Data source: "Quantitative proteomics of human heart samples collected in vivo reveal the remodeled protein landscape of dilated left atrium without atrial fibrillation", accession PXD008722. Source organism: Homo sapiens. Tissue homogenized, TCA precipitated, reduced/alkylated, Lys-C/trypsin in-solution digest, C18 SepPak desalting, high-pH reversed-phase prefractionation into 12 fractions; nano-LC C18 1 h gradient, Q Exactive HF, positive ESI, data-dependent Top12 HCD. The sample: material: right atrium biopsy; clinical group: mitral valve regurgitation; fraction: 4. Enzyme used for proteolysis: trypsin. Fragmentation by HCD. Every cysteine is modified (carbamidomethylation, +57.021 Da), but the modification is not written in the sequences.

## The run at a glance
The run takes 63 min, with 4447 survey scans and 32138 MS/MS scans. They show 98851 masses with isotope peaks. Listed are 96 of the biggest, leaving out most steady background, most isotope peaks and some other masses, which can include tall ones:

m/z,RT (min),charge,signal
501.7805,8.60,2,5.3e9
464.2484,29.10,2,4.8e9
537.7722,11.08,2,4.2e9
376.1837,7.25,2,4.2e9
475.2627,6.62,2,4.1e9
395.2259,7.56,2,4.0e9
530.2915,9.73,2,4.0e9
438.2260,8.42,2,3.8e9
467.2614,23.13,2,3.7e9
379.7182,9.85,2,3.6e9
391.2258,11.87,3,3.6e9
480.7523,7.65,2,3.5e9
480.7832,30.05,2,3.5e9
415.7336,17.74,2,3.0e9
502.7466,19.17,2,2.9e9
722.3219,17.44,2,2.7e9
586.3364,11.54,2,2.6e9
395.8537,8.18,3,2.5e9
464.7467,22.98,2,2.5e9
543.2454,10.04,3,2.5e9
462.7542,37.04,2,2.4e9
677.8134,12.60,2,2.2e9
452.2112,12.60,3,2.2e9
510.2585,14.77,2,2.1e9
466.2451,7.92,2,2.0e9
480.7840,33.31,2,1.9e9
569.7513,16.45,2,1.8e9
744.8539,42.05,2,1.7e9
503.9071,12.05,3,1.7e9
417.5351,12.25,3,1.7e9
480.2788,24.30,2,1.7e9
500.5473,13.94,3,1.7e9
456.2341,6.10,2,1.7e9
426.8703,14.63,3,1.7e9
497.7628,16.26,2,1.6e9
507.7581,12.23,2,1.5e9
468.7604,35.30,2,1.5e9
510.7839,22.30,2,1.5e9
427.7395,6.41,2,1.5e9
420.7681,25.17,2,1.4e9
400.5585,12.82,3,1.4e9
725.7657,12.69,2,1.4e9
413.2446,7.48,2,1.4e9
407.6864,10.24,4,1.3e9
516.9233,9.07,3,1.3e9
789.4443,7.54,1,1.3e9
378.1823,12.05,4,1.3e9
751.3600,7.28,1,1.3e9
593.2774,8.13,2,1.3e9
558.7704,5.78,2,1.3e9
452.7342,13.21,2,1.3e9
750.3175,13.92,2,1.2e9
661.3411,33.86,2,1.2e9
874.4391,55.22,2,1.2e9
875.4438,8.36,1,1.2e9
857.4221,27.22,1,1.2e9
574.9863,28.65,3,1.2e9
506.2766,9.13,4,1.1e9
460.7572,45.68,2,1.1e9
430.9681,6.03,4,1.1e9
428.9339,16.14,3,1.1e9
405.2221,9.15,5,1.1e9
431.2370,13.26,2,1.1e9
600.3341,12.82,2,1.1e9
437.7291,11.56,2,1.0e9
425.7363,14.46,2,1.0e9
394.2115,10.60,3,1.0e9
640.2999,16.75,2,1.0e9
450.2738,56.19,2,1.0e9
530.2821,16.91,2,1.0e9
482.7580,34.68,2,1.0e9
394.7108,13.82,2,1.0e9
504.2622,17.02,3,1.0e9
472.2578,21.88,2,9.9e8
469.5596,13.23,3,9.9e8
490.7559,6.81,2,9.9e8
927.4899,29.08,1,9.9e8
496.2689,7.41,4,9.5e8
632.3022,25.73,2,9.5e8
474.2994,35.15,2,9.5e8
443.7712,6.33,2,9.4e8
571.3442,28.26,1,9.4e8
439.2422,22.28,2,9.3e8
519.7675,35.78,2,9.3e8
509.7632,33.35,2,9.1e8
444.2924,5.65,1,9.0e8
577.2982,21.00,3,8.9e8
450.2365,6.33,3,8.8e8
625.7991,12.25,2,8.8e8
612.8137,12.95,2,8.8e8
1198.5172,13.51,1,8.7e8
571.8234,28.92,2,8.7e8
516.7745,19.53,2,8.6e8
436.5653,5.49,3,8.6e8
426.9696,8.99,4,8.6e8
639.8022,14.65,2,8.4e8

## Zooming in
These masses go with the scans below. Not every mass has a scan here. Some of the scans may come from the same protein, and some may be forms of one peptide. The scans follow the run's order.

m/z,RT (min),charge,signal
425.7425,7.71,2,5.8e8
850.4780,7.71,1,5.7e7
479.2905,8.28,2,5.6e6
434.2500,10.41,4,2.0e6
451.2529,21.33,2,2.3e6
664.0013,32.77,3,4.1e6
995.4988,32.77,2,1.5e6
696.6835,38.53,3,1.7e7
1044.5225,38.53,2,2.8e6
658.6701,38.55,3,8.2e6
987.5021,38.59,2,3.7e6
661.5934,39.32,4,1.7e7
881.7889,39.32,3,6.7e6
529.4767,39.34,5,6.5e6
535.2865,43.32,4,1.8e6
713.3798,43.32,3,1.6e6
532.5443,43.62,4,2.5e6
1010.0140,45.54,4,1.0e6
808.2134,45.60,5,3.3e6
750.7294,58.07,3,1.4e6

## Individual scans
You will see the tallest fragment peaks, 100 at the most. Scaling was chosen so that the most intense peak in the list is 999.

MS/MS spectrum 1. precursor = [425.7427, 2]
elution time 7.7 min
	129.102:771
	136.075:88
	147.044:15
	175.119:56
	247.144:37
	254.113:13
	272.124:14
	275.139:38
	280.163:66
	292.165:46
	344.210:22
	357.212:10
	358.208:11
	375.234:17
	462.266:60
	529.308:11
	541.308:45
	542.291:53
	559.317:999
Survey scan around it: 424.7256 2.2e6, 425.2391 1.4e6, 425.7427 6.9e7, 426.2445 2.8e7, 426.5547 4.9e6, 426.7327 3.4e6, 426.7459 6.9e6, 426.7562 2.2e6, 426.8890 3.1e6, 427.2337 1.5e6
Proposed peptides: {"YKPSSLR": "confident"}
Source protein: NADH dehydrogenase [ubiquinone] 1 beta subcomplex subunit 4 (NDUFB4, O95168)
Peak identities:
imm(Y)	136.075
y1	175.119
PSS-H2O internal	254.113
PSS internal	272.124
b2-NH3	275.139
y5²⁺	280.163
b2	292.165
y6²⁺	344.210
y3-NH3	358.208
y3	375.234
y4	462.266
y5-H2O	541.308
y5-NH3	542.291
y5	559.317

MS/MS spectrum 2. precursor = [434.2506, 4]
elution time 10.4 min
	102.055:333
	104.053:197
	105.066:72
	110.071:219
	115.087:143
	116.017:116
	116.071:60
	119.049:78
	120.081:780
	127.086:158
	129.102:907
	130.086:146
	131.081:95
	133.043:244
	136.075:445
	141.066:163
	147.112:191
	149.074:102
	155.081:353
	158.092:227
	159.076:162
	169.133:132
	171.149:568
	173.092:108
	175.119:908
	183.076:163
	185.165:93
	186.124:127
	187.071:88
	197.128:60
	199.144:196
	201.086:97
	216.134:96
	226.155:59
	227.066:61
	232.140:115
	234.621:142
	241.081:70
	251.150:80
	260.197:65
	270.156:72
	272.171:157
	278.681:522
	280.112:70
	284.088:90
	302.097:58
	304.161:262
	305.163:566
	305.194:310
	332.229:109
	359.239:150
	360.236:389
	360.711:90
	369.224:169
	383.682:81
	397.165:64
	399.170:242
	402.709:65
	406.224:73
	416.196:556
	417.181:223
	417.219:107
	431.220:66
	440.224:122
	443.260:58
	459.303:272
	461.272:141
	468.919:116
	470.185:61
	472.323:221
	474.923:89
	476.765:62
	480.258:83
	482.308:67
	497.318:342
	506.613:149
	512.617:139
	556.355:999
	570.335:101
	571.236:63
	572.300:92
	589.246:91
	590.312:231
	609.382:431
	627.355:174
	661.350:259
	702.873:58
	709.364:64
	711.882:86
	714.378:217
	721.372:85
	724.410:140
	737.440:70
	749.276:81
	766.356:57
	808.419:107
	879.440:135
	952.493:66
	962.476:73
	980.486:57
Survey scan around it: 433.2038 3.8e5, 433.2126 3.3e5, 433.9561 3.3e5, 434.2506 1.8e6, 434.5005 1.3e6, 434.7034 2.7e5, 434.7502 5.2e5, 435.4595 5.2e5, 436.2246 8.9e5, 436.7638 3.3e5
Proposed peptides: {"VVLHRGEAGTGTPVKGR": "probable"}
Source protein: 5-oxoprolinase (OPLAH, O14841)
Peak identities:
imm(E)	102.055
imm(H)	110.071
y1-NH3	158.092
a2	171.149
y1	175.119
y5³⁺	186.124
b2	199.144
y2	232.140
y5²⁺	278.681
y3	360.236
y4	459.303
y14³⁺	474.923
y15³⁺	512.617
y5	556.355
y14-H2O²⁺	702.873
y14²⁺	711.882

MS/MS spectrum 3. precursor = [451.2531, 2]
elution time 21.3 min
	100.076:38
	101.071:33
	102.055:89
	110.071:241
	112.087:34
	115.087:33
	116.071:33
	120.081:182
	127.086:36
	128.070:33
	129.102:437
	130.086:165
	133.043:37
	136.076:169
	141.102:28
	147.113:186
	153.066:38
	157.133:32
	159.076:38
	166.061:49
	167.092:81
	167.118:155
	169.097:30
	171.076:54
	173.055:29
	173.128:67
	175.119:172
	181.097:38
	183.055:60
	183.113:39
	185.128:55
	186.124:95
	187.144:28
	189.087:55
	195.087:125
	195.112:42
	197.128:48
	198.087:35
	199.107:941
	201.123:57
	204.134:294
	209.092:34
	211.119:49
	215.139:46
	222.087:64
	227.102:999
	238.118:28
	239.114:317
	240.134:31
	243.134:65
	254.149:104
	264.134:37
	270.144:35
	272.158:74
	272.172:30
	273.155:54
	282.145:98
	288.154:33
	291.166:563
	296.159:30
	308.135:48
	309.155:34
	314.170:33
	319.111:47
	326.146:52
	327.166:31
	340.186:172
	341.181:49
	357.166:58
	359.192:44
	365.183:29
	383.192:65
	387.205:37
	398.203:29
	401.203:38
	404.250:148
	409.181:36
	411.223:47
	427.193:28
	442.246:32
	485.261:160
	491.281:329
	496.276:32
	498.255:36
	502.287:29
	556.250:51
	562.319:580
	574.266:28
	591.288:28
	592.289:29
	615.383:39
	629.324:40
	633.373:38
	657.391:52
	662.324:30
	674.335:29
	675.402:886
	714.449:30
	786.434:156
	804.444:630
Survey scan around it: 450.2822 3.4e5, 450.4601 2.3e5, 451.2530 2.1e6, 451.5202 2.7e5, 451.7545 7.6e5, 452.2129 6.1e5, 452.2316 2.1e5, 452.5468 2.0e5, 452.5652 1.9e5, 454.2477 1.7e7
Proposed peptides: {"PEIASLSGK": "confident"}
Source protein: Protein C10 (C12orf57, Q99622)
Peak identities:
imm(E)	102.055
y1-H2O	129.102
y1-NH3	130.086
y1	147.113
IA-CO internal	157.133
AS internal	159.076
SL-CO internal	173.128
SL-H2O internal	183.113
IA internal	185.128
y2-H2O	186.124
a2	199.107
SL internal	201.123
y2	204.134
b2-H2O	209.092
EI-CO internal	215.139
b2	227.102
EI internal	243.134
IAS-H2O internal	254.149
SLS-H2O internal	270.144
IAS internal	272.158
y3-H2O	273.155
SLS internal	288.154
y3	291.166
EIA-H2O internal	296.159
EIA internal	314.170
b3	340.186
ASLS internal	359.192
EIAS internal	401.203
y4	404.250
b4	411.223
parent-H2O²⁺	442.246
y5	491.281
b5	498.255
y6	562.319
y7-H2O	657.391
y7	675.402
y8-H2O	786.434
y8	804.444

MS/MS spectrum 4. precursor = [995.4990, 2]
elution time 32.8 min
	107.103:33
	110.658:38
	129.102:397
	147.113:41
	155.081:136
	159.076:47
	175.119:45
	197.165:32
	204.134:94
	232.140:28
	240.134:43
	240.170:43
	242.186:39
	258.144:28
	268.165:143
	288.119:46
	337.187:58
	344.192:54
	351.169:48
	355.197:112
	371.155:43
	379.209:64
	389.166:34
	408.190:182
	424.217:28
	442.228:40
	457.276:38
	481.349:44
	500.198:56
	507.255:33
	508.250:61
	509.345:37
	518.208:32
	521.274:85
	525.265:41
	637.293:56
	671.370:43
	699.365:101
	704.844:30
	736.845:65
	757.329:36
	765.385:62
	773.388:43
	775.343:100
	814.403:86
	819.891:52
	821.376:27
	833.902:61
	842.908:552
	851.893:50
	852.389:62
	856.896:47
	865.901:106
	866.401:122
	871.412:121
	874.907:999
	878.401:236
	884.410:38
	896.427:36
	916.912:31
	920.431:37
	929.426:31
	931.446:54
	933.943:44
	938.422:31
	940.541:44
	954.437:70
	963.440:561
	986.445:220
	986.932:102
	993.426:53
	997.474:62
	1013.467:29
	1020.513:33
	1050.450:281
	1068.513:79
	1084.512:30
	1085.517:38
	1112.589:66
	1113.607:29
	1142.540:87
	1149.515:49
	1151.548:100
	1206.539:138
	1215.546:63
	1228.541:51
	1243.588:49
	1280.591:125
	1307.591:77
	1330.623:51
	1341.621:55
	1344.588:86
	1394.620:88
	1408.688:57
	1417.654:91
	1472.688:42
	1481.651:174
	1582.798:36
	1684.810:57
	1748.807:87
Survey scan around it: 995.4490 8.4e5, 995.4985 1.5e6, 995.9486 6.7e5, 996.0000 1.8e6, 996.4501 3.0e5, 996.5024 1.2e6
Proposed peptides: {"KIPGISSTGVGDGGNELGM(+15.99)GK": "confident"}
Source protein: D-glutamate cyclase, mitochondrial (DGLUCY, Q7Z3D6)
Peak identities:
y1-H2O	129.102
y1	147.113
y2	204.134
GIS-H2O internal	240.134
b2	242.186
GIS internal	258.144
IPG internal	268.165
y4-CH4SO	344.192
y3	351.169
PGIS internal	355.197
y4	408.190
PGISS internal	442.228
y5-CH4SO	457.276
a5	481.349
b5	509.345
y5	521.274
y9-CH4SO	814.403
y8	821.376
y19-CH4SO²⁺	842.908
y19-H2O²⁺	865.901
y19-NH3²⁺	866.401
y19²⁺	874.907
y9	878.401
y10-CH4SO	929.426
y20²⁺	931.446
b10	940.541
y11-CH4SO	986.445
y10	993.426
y11	1050.450
y12-CH4SO	1085.517
b12	1112.589
y13-CH4SO	1142.540
y12	1149.515
y13	1206.539
y14-CH4SO	1243.588
y14	1307.591
y15-CH4SO	1330.623
y15	1394.620
y16-CH4SO	1417.654
y16	1481.651
b17	1582.798
y19-CH4SO	1684.810
y19	1748.807
Further peaks fit a co-eluting peptide: SAETEKEM(+15.99)ATMKEEFGR (2+), giving b2 159.076, y1 175.119, y2 232.140, b3 288.119, y3 379.209, b4 389.166, y4 508.250, b5 518.208, y5 637.293, y6 765.385, b7 775.343, y7 896.427, y8 997.474, y9 1068.513, y10 1215.546, y11 1344.588, y12 1472.688

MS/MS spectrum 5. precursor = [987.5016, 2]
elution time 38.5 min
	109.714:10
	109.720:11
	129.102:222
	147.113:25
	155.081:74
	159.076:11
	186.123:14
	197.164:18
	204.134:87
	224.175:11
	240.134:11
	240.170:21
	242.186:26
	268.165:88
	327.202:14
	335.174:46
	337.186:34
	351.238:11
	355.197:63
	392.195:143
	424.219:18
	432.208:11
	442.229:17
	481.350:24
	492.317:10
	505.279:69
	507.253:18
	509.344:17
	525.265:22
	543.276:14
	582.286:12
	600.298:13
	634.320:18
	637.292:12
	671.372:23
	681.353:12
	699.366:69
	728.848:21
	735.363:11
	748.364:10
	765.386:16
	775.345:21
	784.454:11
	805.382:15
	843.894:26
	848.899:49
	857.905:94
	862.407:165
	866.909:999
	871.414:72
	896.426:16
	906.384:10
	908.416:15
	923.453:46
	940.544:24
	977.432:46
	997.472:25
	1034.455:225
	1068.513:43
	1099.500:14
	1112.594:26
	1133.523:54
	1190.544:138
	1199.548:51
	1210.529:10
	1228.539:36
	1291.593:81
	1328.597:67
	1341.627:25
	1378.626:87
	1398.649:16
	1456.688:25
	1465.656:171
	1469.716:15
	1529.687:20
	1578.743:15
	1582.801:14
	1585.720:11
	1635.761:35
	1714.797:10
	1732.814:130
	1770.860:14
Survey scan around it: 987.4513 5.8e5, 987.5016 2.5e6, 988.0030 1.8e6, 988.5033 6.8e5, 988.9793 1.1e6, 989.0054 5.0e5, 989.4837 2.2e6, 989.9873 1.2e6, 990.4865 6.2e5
Against scan 4, this peptide measures about 15.99 Da lighter. The peaks in common include scan 4's b2, b5, b10, b12, b17, y1 and y2. Moved by the same mass: that scan's y3 to 335.174, y4 to 392.195, y5 to 505.279, y8 to 805.382, y9 to 862.407.
Proposed peptides: {"KIPGISSTGVGDGGNELGMGK": "confident"}
Source protein: D-glutamate cyclase, mitochondrial (DGLUCY, Q7Z3D6)
Peak identities:
y1-H2O	129.102
y1	147.113
PG internal	155.081
y2-H2O	186.123
y2	204.134
b2-H2O	224.175
b2	242.186
IPG internal	268.165
y3	335.174
PGIS internal	355.197
y4	392.195
PGISS internal	442.229
a5	481.350
b5-NH3	492.317
y5	505.279
b5	509.344
PGISST internal	543.276
y6	634.320
y14-H2O²⁺	637.292
b16²⁺	735.363
y7	748.364
b8	784.454
y8	805.382
y19-H2O²⁺	857.905
y9	862.407
y19²⁺	866.909
y20²⁺	923.453
b10	940.544
y10	977.432
y11	1034.455
b12	1112.594
y12	1133.523
y13	1190.544
y14	1291.593
y15	1378.626
y16	1465.656
b16	1469.716
y17	1578.743
b17	1582.801
y18	1635.761
y19-H2O	1714.797
y19	1732.814
b19	1770.860
Further peaks fit a co-eluting peptide: SAETEKEMATMKEEFGR (2+), giving b2 159.076, y6 765.386, b7 775.345, y7 896.426, b8 906.384, y8 997.472, y9 1068.513, y10 1199.548, y11 1328.597, y12 1456.688

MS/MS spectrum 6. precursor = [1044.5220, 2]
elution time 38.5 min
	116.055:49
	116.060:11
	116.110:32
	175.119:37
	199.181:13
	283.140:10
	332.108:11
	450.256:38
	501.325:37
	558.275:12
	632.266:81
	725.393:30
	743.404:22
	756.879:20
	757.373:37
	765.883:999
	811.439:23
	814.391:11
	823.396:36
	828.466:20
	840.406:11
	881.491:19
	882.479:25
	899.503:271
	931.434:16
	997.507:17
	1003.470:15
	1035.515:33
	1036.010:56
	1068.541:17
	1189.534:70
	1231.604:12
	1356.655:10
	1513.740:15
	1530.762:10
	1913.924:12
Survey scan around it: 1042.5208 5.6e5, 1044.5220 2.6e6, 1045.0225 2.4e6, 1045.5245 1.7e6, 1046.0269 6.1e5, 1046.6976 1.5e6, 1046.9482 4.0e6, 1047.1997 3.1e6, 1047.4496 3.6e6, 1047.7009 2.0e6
Proposed peptides: {"LLSEDPANYADAPTEGIRR": "confident"}
Source protein: 5-oxoprolinase (OPLAH, O14841)
Peak identities:
y1	175.119
a2	199.181
PAN internal	283.140
SED internal	332.108
y4	501.325
b5	558.275
PANYAD internal	632.266
y14-H2O²⁺	756.879
y14-NH3²⁺	757.373
y14²⁺	765.883
y7-NH3	811.439
y15-H2O²⁺	814.391
y15²⁺	823.396
y7	828.466
b8	840.406
y8-H2O	881.491
y8-NH3	882.479
y8	899.503
y17²⁺	931.434
y9-NH3	997.507
b9	1003.470
parent-H2O²⁺	1035.515
parent-NH3²⁺	1036.010
y10-NH3	1068.541
b11	1189.534
y11-NH3	1231.604
y14-NH3	1513.740
y14	1530.762
b18	1913.924

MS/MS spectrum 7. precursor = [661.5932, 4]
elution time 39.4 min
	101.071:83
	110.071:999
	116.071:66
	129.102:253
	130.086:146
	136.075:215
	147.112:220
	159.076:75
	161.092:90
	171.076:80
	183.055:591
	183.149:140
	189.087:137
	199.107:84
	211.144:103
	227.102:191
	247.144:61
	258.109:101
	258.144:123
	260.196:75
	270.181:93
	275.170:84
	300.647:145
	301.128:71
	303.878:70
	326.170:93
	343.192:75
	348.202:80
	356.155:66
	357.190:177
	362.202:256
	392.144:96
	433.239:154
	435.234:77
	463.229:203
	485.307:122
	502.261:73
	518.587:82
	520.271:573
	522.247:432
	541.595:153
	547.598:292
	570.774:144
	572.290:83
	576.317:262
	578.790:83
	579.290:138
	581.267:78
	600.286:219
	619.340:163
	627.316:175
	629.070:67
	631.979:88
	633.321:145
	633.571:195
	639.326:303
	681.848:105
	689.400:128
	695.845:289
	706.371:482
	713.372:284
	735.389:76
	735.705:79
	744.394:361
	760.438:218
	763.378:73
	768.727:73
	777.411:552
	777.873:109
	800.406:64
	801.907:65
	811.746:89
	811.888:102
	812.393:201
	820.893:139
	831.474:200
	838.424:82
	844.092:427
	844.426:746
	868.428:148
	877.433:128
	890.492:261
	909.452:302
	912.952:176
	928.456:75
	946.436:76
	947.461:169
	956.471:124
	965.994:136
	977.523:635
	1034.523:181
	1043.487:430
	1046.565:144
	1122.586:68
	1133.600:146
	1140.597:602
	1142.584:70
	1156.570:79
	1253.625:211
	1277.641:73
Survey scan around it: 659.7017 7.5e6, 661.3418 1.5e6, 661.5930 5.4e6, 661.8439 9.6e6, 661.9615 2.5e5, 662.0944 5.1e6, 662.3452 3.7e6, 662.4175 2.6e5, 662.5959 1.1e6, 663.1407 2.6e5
Proposed peptides: {"IPEVHHISQDPLHYSIASVSASQK": "confident"}
Source protein: D-glutamate cyclase, mitochondrial (DGLUCY, Q7Z3D6)
Peak identities:
imm(Q)	101.071
imm(H)	110.071
y1-H2O	129.102
y1-NH3	130.086
imm(Y)	136.075
y1	147.112
AS internal	159.076
a2	183.149
PE-CO internal	199.107
b2	211.144
PE internal	227.102
y2-NH3	258.144
y2	275.170
HY internal	301.128
PEV internal	326.170
PLH internal	348.202
b6²⁺	357.190
y3	362.202
y4	433.239
PEVH internal	463.229
y5-H2O	502.261
y5	520.271
b5	576.317
b10²⁺	578.790
PEVHH internal	600.286
y6	619.340
b11²⁺	627.316
y23⁴⁺	633.321
y23⁴⁺ M+1	633.571
y12²⁺	639.326
y7	706.371
b6	713.372
y14-H2O²⁺	735.389
y20³⁺	735.705
y14²⁺	744.394
y21³⁺	768.727
y8	777.411
y15²⁺	801.907
y22³⁺	811.746
y23³⁺	844.092
y23³⁺ M+1	844.426
b15-H2O²⁺	868.428
b15²⁺	877.433
y9	890.492
y17²⁺	909.452
y18²⁺	965.994
y10	977.523
y19²⁺	1034.523
y11-H2O	1122.586
y11	1140.597
b10	1156.570
b11	1253.625
y12	1277.641
Further peaks fit a co-eluting peptide: STSGGTAALGCLVK (2+), giving b2 189.087, y6 689.400, y7 760.438, y8 831.474, y11 1046.565, y12 1133.600

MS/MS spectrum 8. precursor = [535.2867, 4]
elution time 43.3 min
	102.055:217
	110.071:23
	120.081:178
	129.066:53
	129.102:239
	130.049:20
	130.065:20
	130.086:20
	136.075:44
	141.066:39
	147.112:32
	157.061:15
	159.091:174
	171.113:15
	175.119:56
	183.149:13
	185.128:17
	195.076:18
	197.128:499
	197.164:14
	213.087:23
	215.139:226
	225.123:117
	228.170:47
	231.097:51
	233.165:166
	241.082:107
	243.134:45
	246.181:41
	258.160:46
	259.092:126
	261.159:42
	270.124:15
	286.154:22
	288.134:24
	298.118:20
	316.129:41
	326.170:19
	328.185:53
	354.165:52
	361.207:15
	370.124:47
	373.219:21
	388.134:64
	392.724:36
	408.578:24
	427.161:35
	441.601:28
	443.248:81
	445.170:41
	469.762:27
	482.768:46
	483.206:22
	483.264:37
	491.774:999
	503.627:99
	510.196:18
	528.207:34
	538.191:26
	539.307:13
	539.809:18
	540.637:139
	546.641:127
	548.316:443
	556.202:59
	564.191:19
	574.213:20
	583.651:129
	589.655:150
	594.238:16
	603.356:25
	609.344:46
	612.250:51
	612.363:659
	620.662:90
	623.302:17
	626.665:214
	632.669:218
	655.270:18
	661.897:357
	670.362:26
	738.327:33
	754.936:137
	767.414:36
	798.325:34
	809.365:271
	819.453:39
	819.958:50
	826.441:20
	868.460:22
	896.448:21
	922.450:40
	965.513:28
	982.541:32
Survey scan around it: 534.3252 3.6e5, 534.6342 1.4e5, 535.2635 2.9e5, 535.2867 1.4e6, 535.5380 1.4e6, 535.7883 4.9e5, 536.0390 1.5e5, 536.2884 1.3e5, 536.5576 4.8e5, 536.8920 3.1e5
Proposed peptides: {"ELEEEWVKLPTSAPRPTR": "confident"}
Source protein: Cytoskeleton-associated protein 5 (CKAP5, Q14008)
Peak identities:
a1	102.055
imm(W)	159.091
y1	175.119
a2	215.139
b2-H2O	225.123
VK internal	228.170
EE-CO internal	231.097
EE-H2O internal	241.082
b2	243.134
WV-CO internal	258.160
EE internal	259.092
WV internal	286.154
EW-CO internal	288.134
EW-H2O internal	298.118
EW internal	316.129
y9³⁺	328.185
b3-H2O	354.165
EEE-H2O internal	370.124
y3	373.219
EEE internal	388.134
y7²⁺	392.724
y11³⁺	408.578
EEW-H2O internal	427.161
y12³⁺	441.601
y8²⁺	443.248
EEW internal	445.170
y9-H2O²⁺	482.768
b4-H2O	483.206
y9-NH3²⁺	483.264
y9²⁺	491.774
y13³⁺	503.627
y10-H2O²⁺	539.307
y14³⁺	546.641
y10²⁺	548.316
EEEW internal	574.213
y15³⁺	589.655
y11-H2O²⁺	603.356
y5-NH3	609.344
b5-H2O	612.250
y11²⁺	612.363
y16³⁺	632.669
y12²⁺	661.897
y17³⁺	670.362
y13²⁺	754.936
y7-NH3	767.414
b6-H2O	798.325
y14²⁺	819.453
y14²⁺ M+1	819.958
y8-NH3	868.460
y9-NH3	965.513
y9	982.541

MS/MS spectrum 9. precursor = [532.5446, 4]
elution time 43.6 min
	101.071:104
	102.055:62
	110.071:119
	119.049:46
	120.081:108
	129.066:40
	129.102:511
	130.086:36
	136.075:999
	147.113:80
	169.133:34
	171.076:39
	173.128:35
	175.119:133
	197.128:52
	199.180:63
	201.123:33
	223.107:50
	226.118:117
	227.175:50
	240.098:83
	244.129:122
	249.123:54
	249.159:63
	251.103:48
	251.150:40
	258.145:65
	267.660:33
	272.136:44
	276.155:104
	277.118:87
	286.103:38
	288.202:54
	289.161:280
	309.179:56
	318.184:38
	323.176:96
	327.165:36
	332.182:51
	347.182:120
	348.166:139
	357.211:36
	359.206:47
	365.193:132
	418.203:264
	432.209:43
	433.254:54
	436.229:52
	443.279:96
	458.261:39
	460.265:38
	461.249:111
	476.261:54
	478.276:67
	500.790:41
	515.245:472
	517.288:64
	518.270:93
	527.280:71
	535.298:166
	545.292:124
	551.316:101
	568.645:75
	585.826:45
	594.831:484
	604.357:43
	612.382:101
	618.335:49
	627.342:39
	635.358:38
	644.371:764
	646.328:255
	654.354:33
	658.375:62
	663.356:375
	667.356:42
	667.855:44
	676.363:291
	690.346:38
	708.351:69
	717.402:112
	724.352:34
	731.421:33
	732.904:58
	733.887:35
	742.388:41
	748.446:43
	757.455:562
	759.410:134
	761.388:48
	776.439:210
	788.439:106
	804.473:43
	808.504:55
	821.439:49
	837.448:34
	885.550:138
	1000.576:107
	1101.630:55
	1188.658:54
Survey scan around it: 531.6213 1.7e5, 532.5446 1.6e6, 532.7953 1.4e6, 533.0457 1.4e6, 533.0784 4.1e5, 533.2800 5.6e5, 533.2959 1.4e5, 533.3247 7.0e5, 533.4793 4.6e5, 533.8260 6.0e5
Proposed peptides: {"QVHIGQLYSTDKLIIENR": "confident"}
Source protein: LYR motif-containing protein 4 (LYRM4, Q9HD34)
Peak identities:
a1	101.071
imm(E)	102.055
imm(H)	110.071
imm(Y)	136.075
y1	175.119
LI-CO internal	199.180
YS-CO internal	223.107
LI internal	227.175
DK internal	244.129
YS internal	251.103
HI internal	251.150
y2-NH3	272.136
y2	289.161
b6-H2O²⁺	323.176
b6²⁺	332.182
b3-H2O	347.182
b3-NH3	348.166
DKL internal	357.211
b3	365.193
y3	418.203
STDK internal	432.209
HIGQ internal	436.229
y7²⁺	443.279
TDKL internal	458.261
b4-H2O	460.265
b4-NH3	461.249
b4	478.276
y8²⁺	500.790
b5-H2O	517.288
b5-NH3	518.270
b5	535.298
y9²⁺	551.316
y10-H2O²⁺	585.826
y10²⁺	594.831
y5-NH3	627.342
a6	635.358
y5	644.371
b6-NH3	646.328
b6	663.356
y11-H2O²⁺	667.356
y11-NH3²⁺	667.855
y11²⁺	676.363
y12²⁺	732.904
b13-NH3²⁺	733.887
a7	748.446
y6	757.455
b7-NH3	759.410
b7	776.439
y7	885.550
y8	1000.576
y9	1101.630
y10	1188.658

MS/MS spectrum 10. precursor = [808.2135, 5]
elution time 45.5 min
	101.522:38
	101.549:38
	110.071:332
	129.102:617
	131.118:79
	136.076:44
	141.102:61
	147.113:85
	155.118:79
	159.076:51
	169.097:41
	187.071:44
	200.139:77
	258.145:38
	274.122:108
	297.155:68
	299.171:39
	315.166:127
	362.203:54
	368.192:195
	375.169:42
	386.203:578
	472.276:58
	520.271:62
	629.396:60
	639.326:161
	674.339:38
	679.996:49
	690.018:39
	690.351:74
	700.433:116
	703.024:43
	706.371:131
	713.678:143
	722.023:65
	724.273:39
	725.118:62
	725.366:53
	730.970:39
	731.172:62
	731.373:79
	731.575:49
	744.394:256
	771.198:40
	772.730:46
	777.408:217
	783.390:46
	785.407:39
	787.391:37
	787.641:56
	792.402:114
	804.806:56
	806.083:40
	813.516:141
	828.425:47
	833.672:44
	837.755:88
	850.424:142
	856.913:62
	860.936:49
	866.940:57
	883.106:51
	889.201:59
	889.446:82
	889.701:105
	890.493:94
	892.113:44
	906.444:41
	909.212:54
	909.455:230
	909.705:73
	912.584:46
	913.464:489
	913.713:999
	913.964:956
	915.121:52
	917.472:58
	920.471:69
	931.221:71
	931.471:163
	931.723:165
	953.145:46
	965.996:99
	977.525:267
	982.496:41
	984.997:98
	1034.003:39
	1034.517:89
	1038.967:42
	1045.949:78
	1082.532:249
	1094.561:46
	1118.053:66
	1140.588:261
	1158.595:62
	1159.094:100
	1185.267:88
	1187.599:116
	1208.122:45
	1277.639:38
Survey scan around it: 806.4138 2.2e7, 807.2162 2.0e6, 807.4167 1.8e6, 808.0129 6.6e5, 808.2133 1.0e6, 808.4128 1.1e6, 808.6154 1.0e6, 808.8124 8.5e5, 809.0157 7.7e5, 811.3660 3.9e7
Proposed peptides: {"DAKAPPGCLTPERIPEVHHISQDPLHYSIASVSASQK via the M+1 peak": "confident"}
Source protein: D-glutamate cyclase, mitochondrial (DGLUCY, Q7Z3D6)
Peak identities:
imm(H)	110.071
y1-H2O	129.102
imm(Y)	136.076
y1	147.113
a2	159.076
b2	187.071
y2-NH3	258.145
b3-H2O	297.155
b3	315.166
y3	362.203
b4-H2O	368.192
CLT internal	375.169
b4	386.203
y5	520.271
y12²⁺	639.326
y19³⁺	690.018
y19³⁺ M+1	690.351
y7	706.371
y14²⁺	744.394
y8	777.408
b23³⁺	850.424
b16²⁺	866.940
y9	890.493
y17²⁺	909.455
b25³⁺	920.471
y18²⁺	965.996
y10	977.525
b18²⁺	984.997
y19²⁺	1034.517
y11	1140.588
y32³⁺	1185.267
y12	1277.639

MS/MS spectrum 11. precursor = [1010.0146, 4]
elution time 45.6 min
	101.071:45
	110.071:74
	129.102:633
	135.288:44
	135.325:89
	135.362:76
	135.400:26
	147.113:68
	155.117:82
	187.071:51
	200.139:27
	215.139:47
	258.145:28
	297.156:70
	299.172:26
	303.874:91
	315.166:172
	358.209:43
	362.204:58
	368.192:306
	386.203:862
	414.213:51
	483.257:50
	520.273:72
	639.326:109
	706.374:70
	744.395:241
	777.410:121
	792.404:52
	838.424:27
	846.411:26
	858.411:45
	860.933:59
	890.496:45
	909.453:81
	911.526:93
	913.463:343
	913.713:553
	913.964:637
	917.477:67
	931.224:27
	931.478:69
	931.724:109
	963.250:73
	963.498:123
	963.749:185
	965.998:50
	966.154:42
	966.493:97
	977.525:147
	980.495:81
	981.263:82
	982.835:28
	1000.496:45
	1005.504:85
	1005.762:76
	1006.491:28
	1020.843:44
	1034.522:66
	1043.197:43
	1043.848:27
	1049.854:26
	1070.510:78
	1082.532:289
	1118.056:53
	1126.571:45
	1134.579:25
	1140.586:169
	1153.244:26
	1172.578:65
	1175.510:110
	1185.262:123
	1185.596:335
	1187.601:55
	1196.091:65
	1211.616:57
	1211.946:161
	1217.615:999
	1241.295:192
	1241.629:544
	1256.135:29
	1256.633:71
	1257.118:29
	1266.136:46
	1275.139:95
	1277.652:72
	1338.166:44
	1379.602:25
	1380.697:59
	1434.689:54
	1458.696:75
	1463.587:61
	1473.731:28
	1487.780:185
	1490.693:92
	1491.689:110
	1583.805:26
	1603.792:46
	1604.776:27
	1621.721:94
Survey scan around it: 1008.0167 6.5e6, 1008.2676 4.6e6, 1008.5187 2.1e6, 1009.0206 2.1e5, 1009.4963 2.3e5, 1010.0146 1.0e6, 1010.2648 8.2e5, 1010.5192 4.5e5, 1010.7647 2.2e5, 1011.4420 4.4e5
Proposed peptides: {"DAKAPPGCLTPERIPEVHHISQDPLHYSIASVSASQK via the M+1 peak": "confident"}
Source protein: D-glutamate cyclase, mitochondrial (DGLUCY, Q7Z3D6)
Peak identities:
imm(Q)	101.071
imm(H)	110.071
y1-H2O	129.102
y1	147.113
b2	187.071
AK internal	200.139
LT internal	215.139
y2-NH3	258.145
b3-H2O	297.156
b3	315.166
a4	358.209
y3	362.204
b4-H2O	368.192
b4	386.203
LHY internal	414.213
b5	483.257
y5	520.273
y12²⁺	639.326
y7	706.374
y14²⁺	744.395
y8	777.410
y9	890.496
y17²⁺	909.453
y34⁴⁺	931.224
y34⁴⁺ M+1	931.478
y34⁴⁺ M+2	931.724
y35⁴⁺	963.250
y35⁴⁺ M+1	963.498
y35⁴⁺ M+2	963.749
y18²⁺	965.998
b26³⁺	966.154
b26³⁺ M+1	966.493
y10	977.525
parent-NH3⁴⁺	1005.504
parent-NH3⁴⁺ M+1	1005.762
y19²⁺	1034.522
y11	1140.586
y32³⁺	1185.262
y32³⁺ M+1	1185.596
b22²⁺	1217.615
y34³⁺	1241.295
y34³⁺ M+1	1241.629
y23-H2O²⁺	1256.633
y23-NH3²⁺	1257.118
b23-H2O²⁺	1266.136
b23²⁺	1275.139
y12	1277.652
y14	1487.780

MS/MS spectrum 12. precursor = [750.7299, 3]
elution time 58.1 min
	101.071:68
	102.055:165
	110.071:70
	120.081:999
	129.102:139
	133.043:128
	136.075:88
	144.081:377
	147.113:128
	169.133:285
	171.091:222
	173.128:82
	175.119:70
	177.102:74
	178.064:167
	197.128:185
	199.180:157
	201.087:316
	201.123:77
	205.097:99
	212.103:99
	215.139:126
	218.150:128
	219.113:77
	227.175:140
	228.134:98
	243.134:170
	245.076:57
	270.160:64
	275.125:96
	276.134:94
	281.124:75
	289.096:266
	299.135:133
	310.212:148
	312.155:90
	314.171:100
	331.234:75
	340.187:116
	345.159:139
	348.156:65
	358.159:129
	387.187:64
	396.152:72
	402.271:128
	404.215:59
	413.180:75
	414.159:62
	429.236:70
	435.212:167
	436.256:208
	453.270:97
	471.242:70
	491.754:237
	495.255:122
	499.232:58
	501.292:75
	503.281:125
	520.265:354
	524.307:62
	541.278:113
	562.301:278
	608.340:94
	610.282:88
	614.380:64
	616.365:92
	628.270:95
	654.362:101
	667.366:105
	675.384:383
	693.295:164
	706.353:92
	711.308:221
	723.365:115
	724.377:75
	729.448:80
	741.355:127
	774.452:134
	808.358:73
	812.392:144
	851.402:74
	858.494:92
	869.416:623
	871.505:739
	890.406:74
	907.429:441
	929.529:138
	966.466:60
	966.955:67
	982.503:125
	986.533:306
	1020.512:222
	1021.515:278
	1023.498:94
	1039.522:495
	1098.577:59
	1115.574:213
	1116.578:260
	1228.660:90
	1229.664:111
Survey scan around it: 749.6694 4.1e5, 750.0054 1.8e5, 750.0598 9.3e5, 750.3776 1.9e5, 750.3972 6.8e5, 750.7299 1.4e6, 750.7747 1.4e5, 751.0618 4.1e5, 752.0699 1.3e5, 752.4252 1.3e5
Proposed peptides: unknown

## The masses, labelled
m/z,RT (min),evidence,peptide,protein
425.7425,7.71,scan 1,YKPSSLR,NDUFB4
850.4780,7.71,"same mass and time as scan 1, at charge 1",YKPSSLR,NDUFB4
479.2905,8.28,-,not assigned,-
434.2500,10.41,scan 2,VVLHRGEAGTGTPVKGR,OPLAH
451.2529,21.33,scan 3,PEIASLSGK,C12orf57
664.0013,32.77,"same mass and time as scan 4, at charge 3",KIPGISSTGVGDGGNELGM(+15.99)GK,DGLUCY
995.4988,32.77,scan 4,KIPGISSTGVGDGGNELGM(+15.99)GK,DGLUCY
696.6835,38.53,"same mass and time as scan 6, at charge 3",LLSEDPANYADAPTEGIRR,OPLAH
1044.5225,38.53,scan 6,LLSEDPANYADAPTEGIRR,OPLAH
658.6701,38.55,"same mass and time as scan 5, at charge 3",KIPGISSTGVGDGGNELGMGK,DGLUCY
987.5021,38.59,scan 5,KIPGISSTGVGDGGNELGMGK,DGLUCY
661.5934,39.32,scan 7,IPEVHHISQDPLHYSIASVSASQK,DGLUCY
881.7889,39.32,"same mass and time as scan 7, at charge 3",IPEVHHISQDPLHYSIASVSASQK,DGLUCY
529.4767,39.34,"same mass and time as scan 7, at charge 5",IPEVHHISQDPLHYSIASVSASQK,DGLUCY
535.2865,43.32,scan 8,ELEEEWVKLPTSAPRPTR,CKAP5
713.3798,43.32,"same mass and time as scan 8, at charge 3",ELEEEWVKLPTSAPRPTR,CKAP5
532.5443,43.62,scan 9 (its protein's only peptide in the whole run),QVHIGQLYSTDKLIIENR,LYRM4 (rests on one peptide)
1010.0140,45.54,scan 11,DAKAPPGCLTPERIPEVHHISQDPLHYSIASVSASQK via the M+1 peak,DGLUCY
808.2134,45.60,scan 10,DAKAPPGCLTPERIPEVHHISQDPLHYSIASVSASQK via the M+1 peak,DGLUCY
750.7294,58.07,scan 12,not assigned,-

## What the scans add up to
- Scans 2 and 6: 2 peptides of 5-oxoprolinase (OPLAH, O14841). These scans cover residues 35-53 and 140-156 of its 1288 residues.
- Scans 4, 5, 7, 10 and 11: 3 peptides of D-glutamate cyclase, mitochondrial (DGLUCY, Q7Z3D6). These scans cover residues 258-294 and 469-489 of its 616 residues.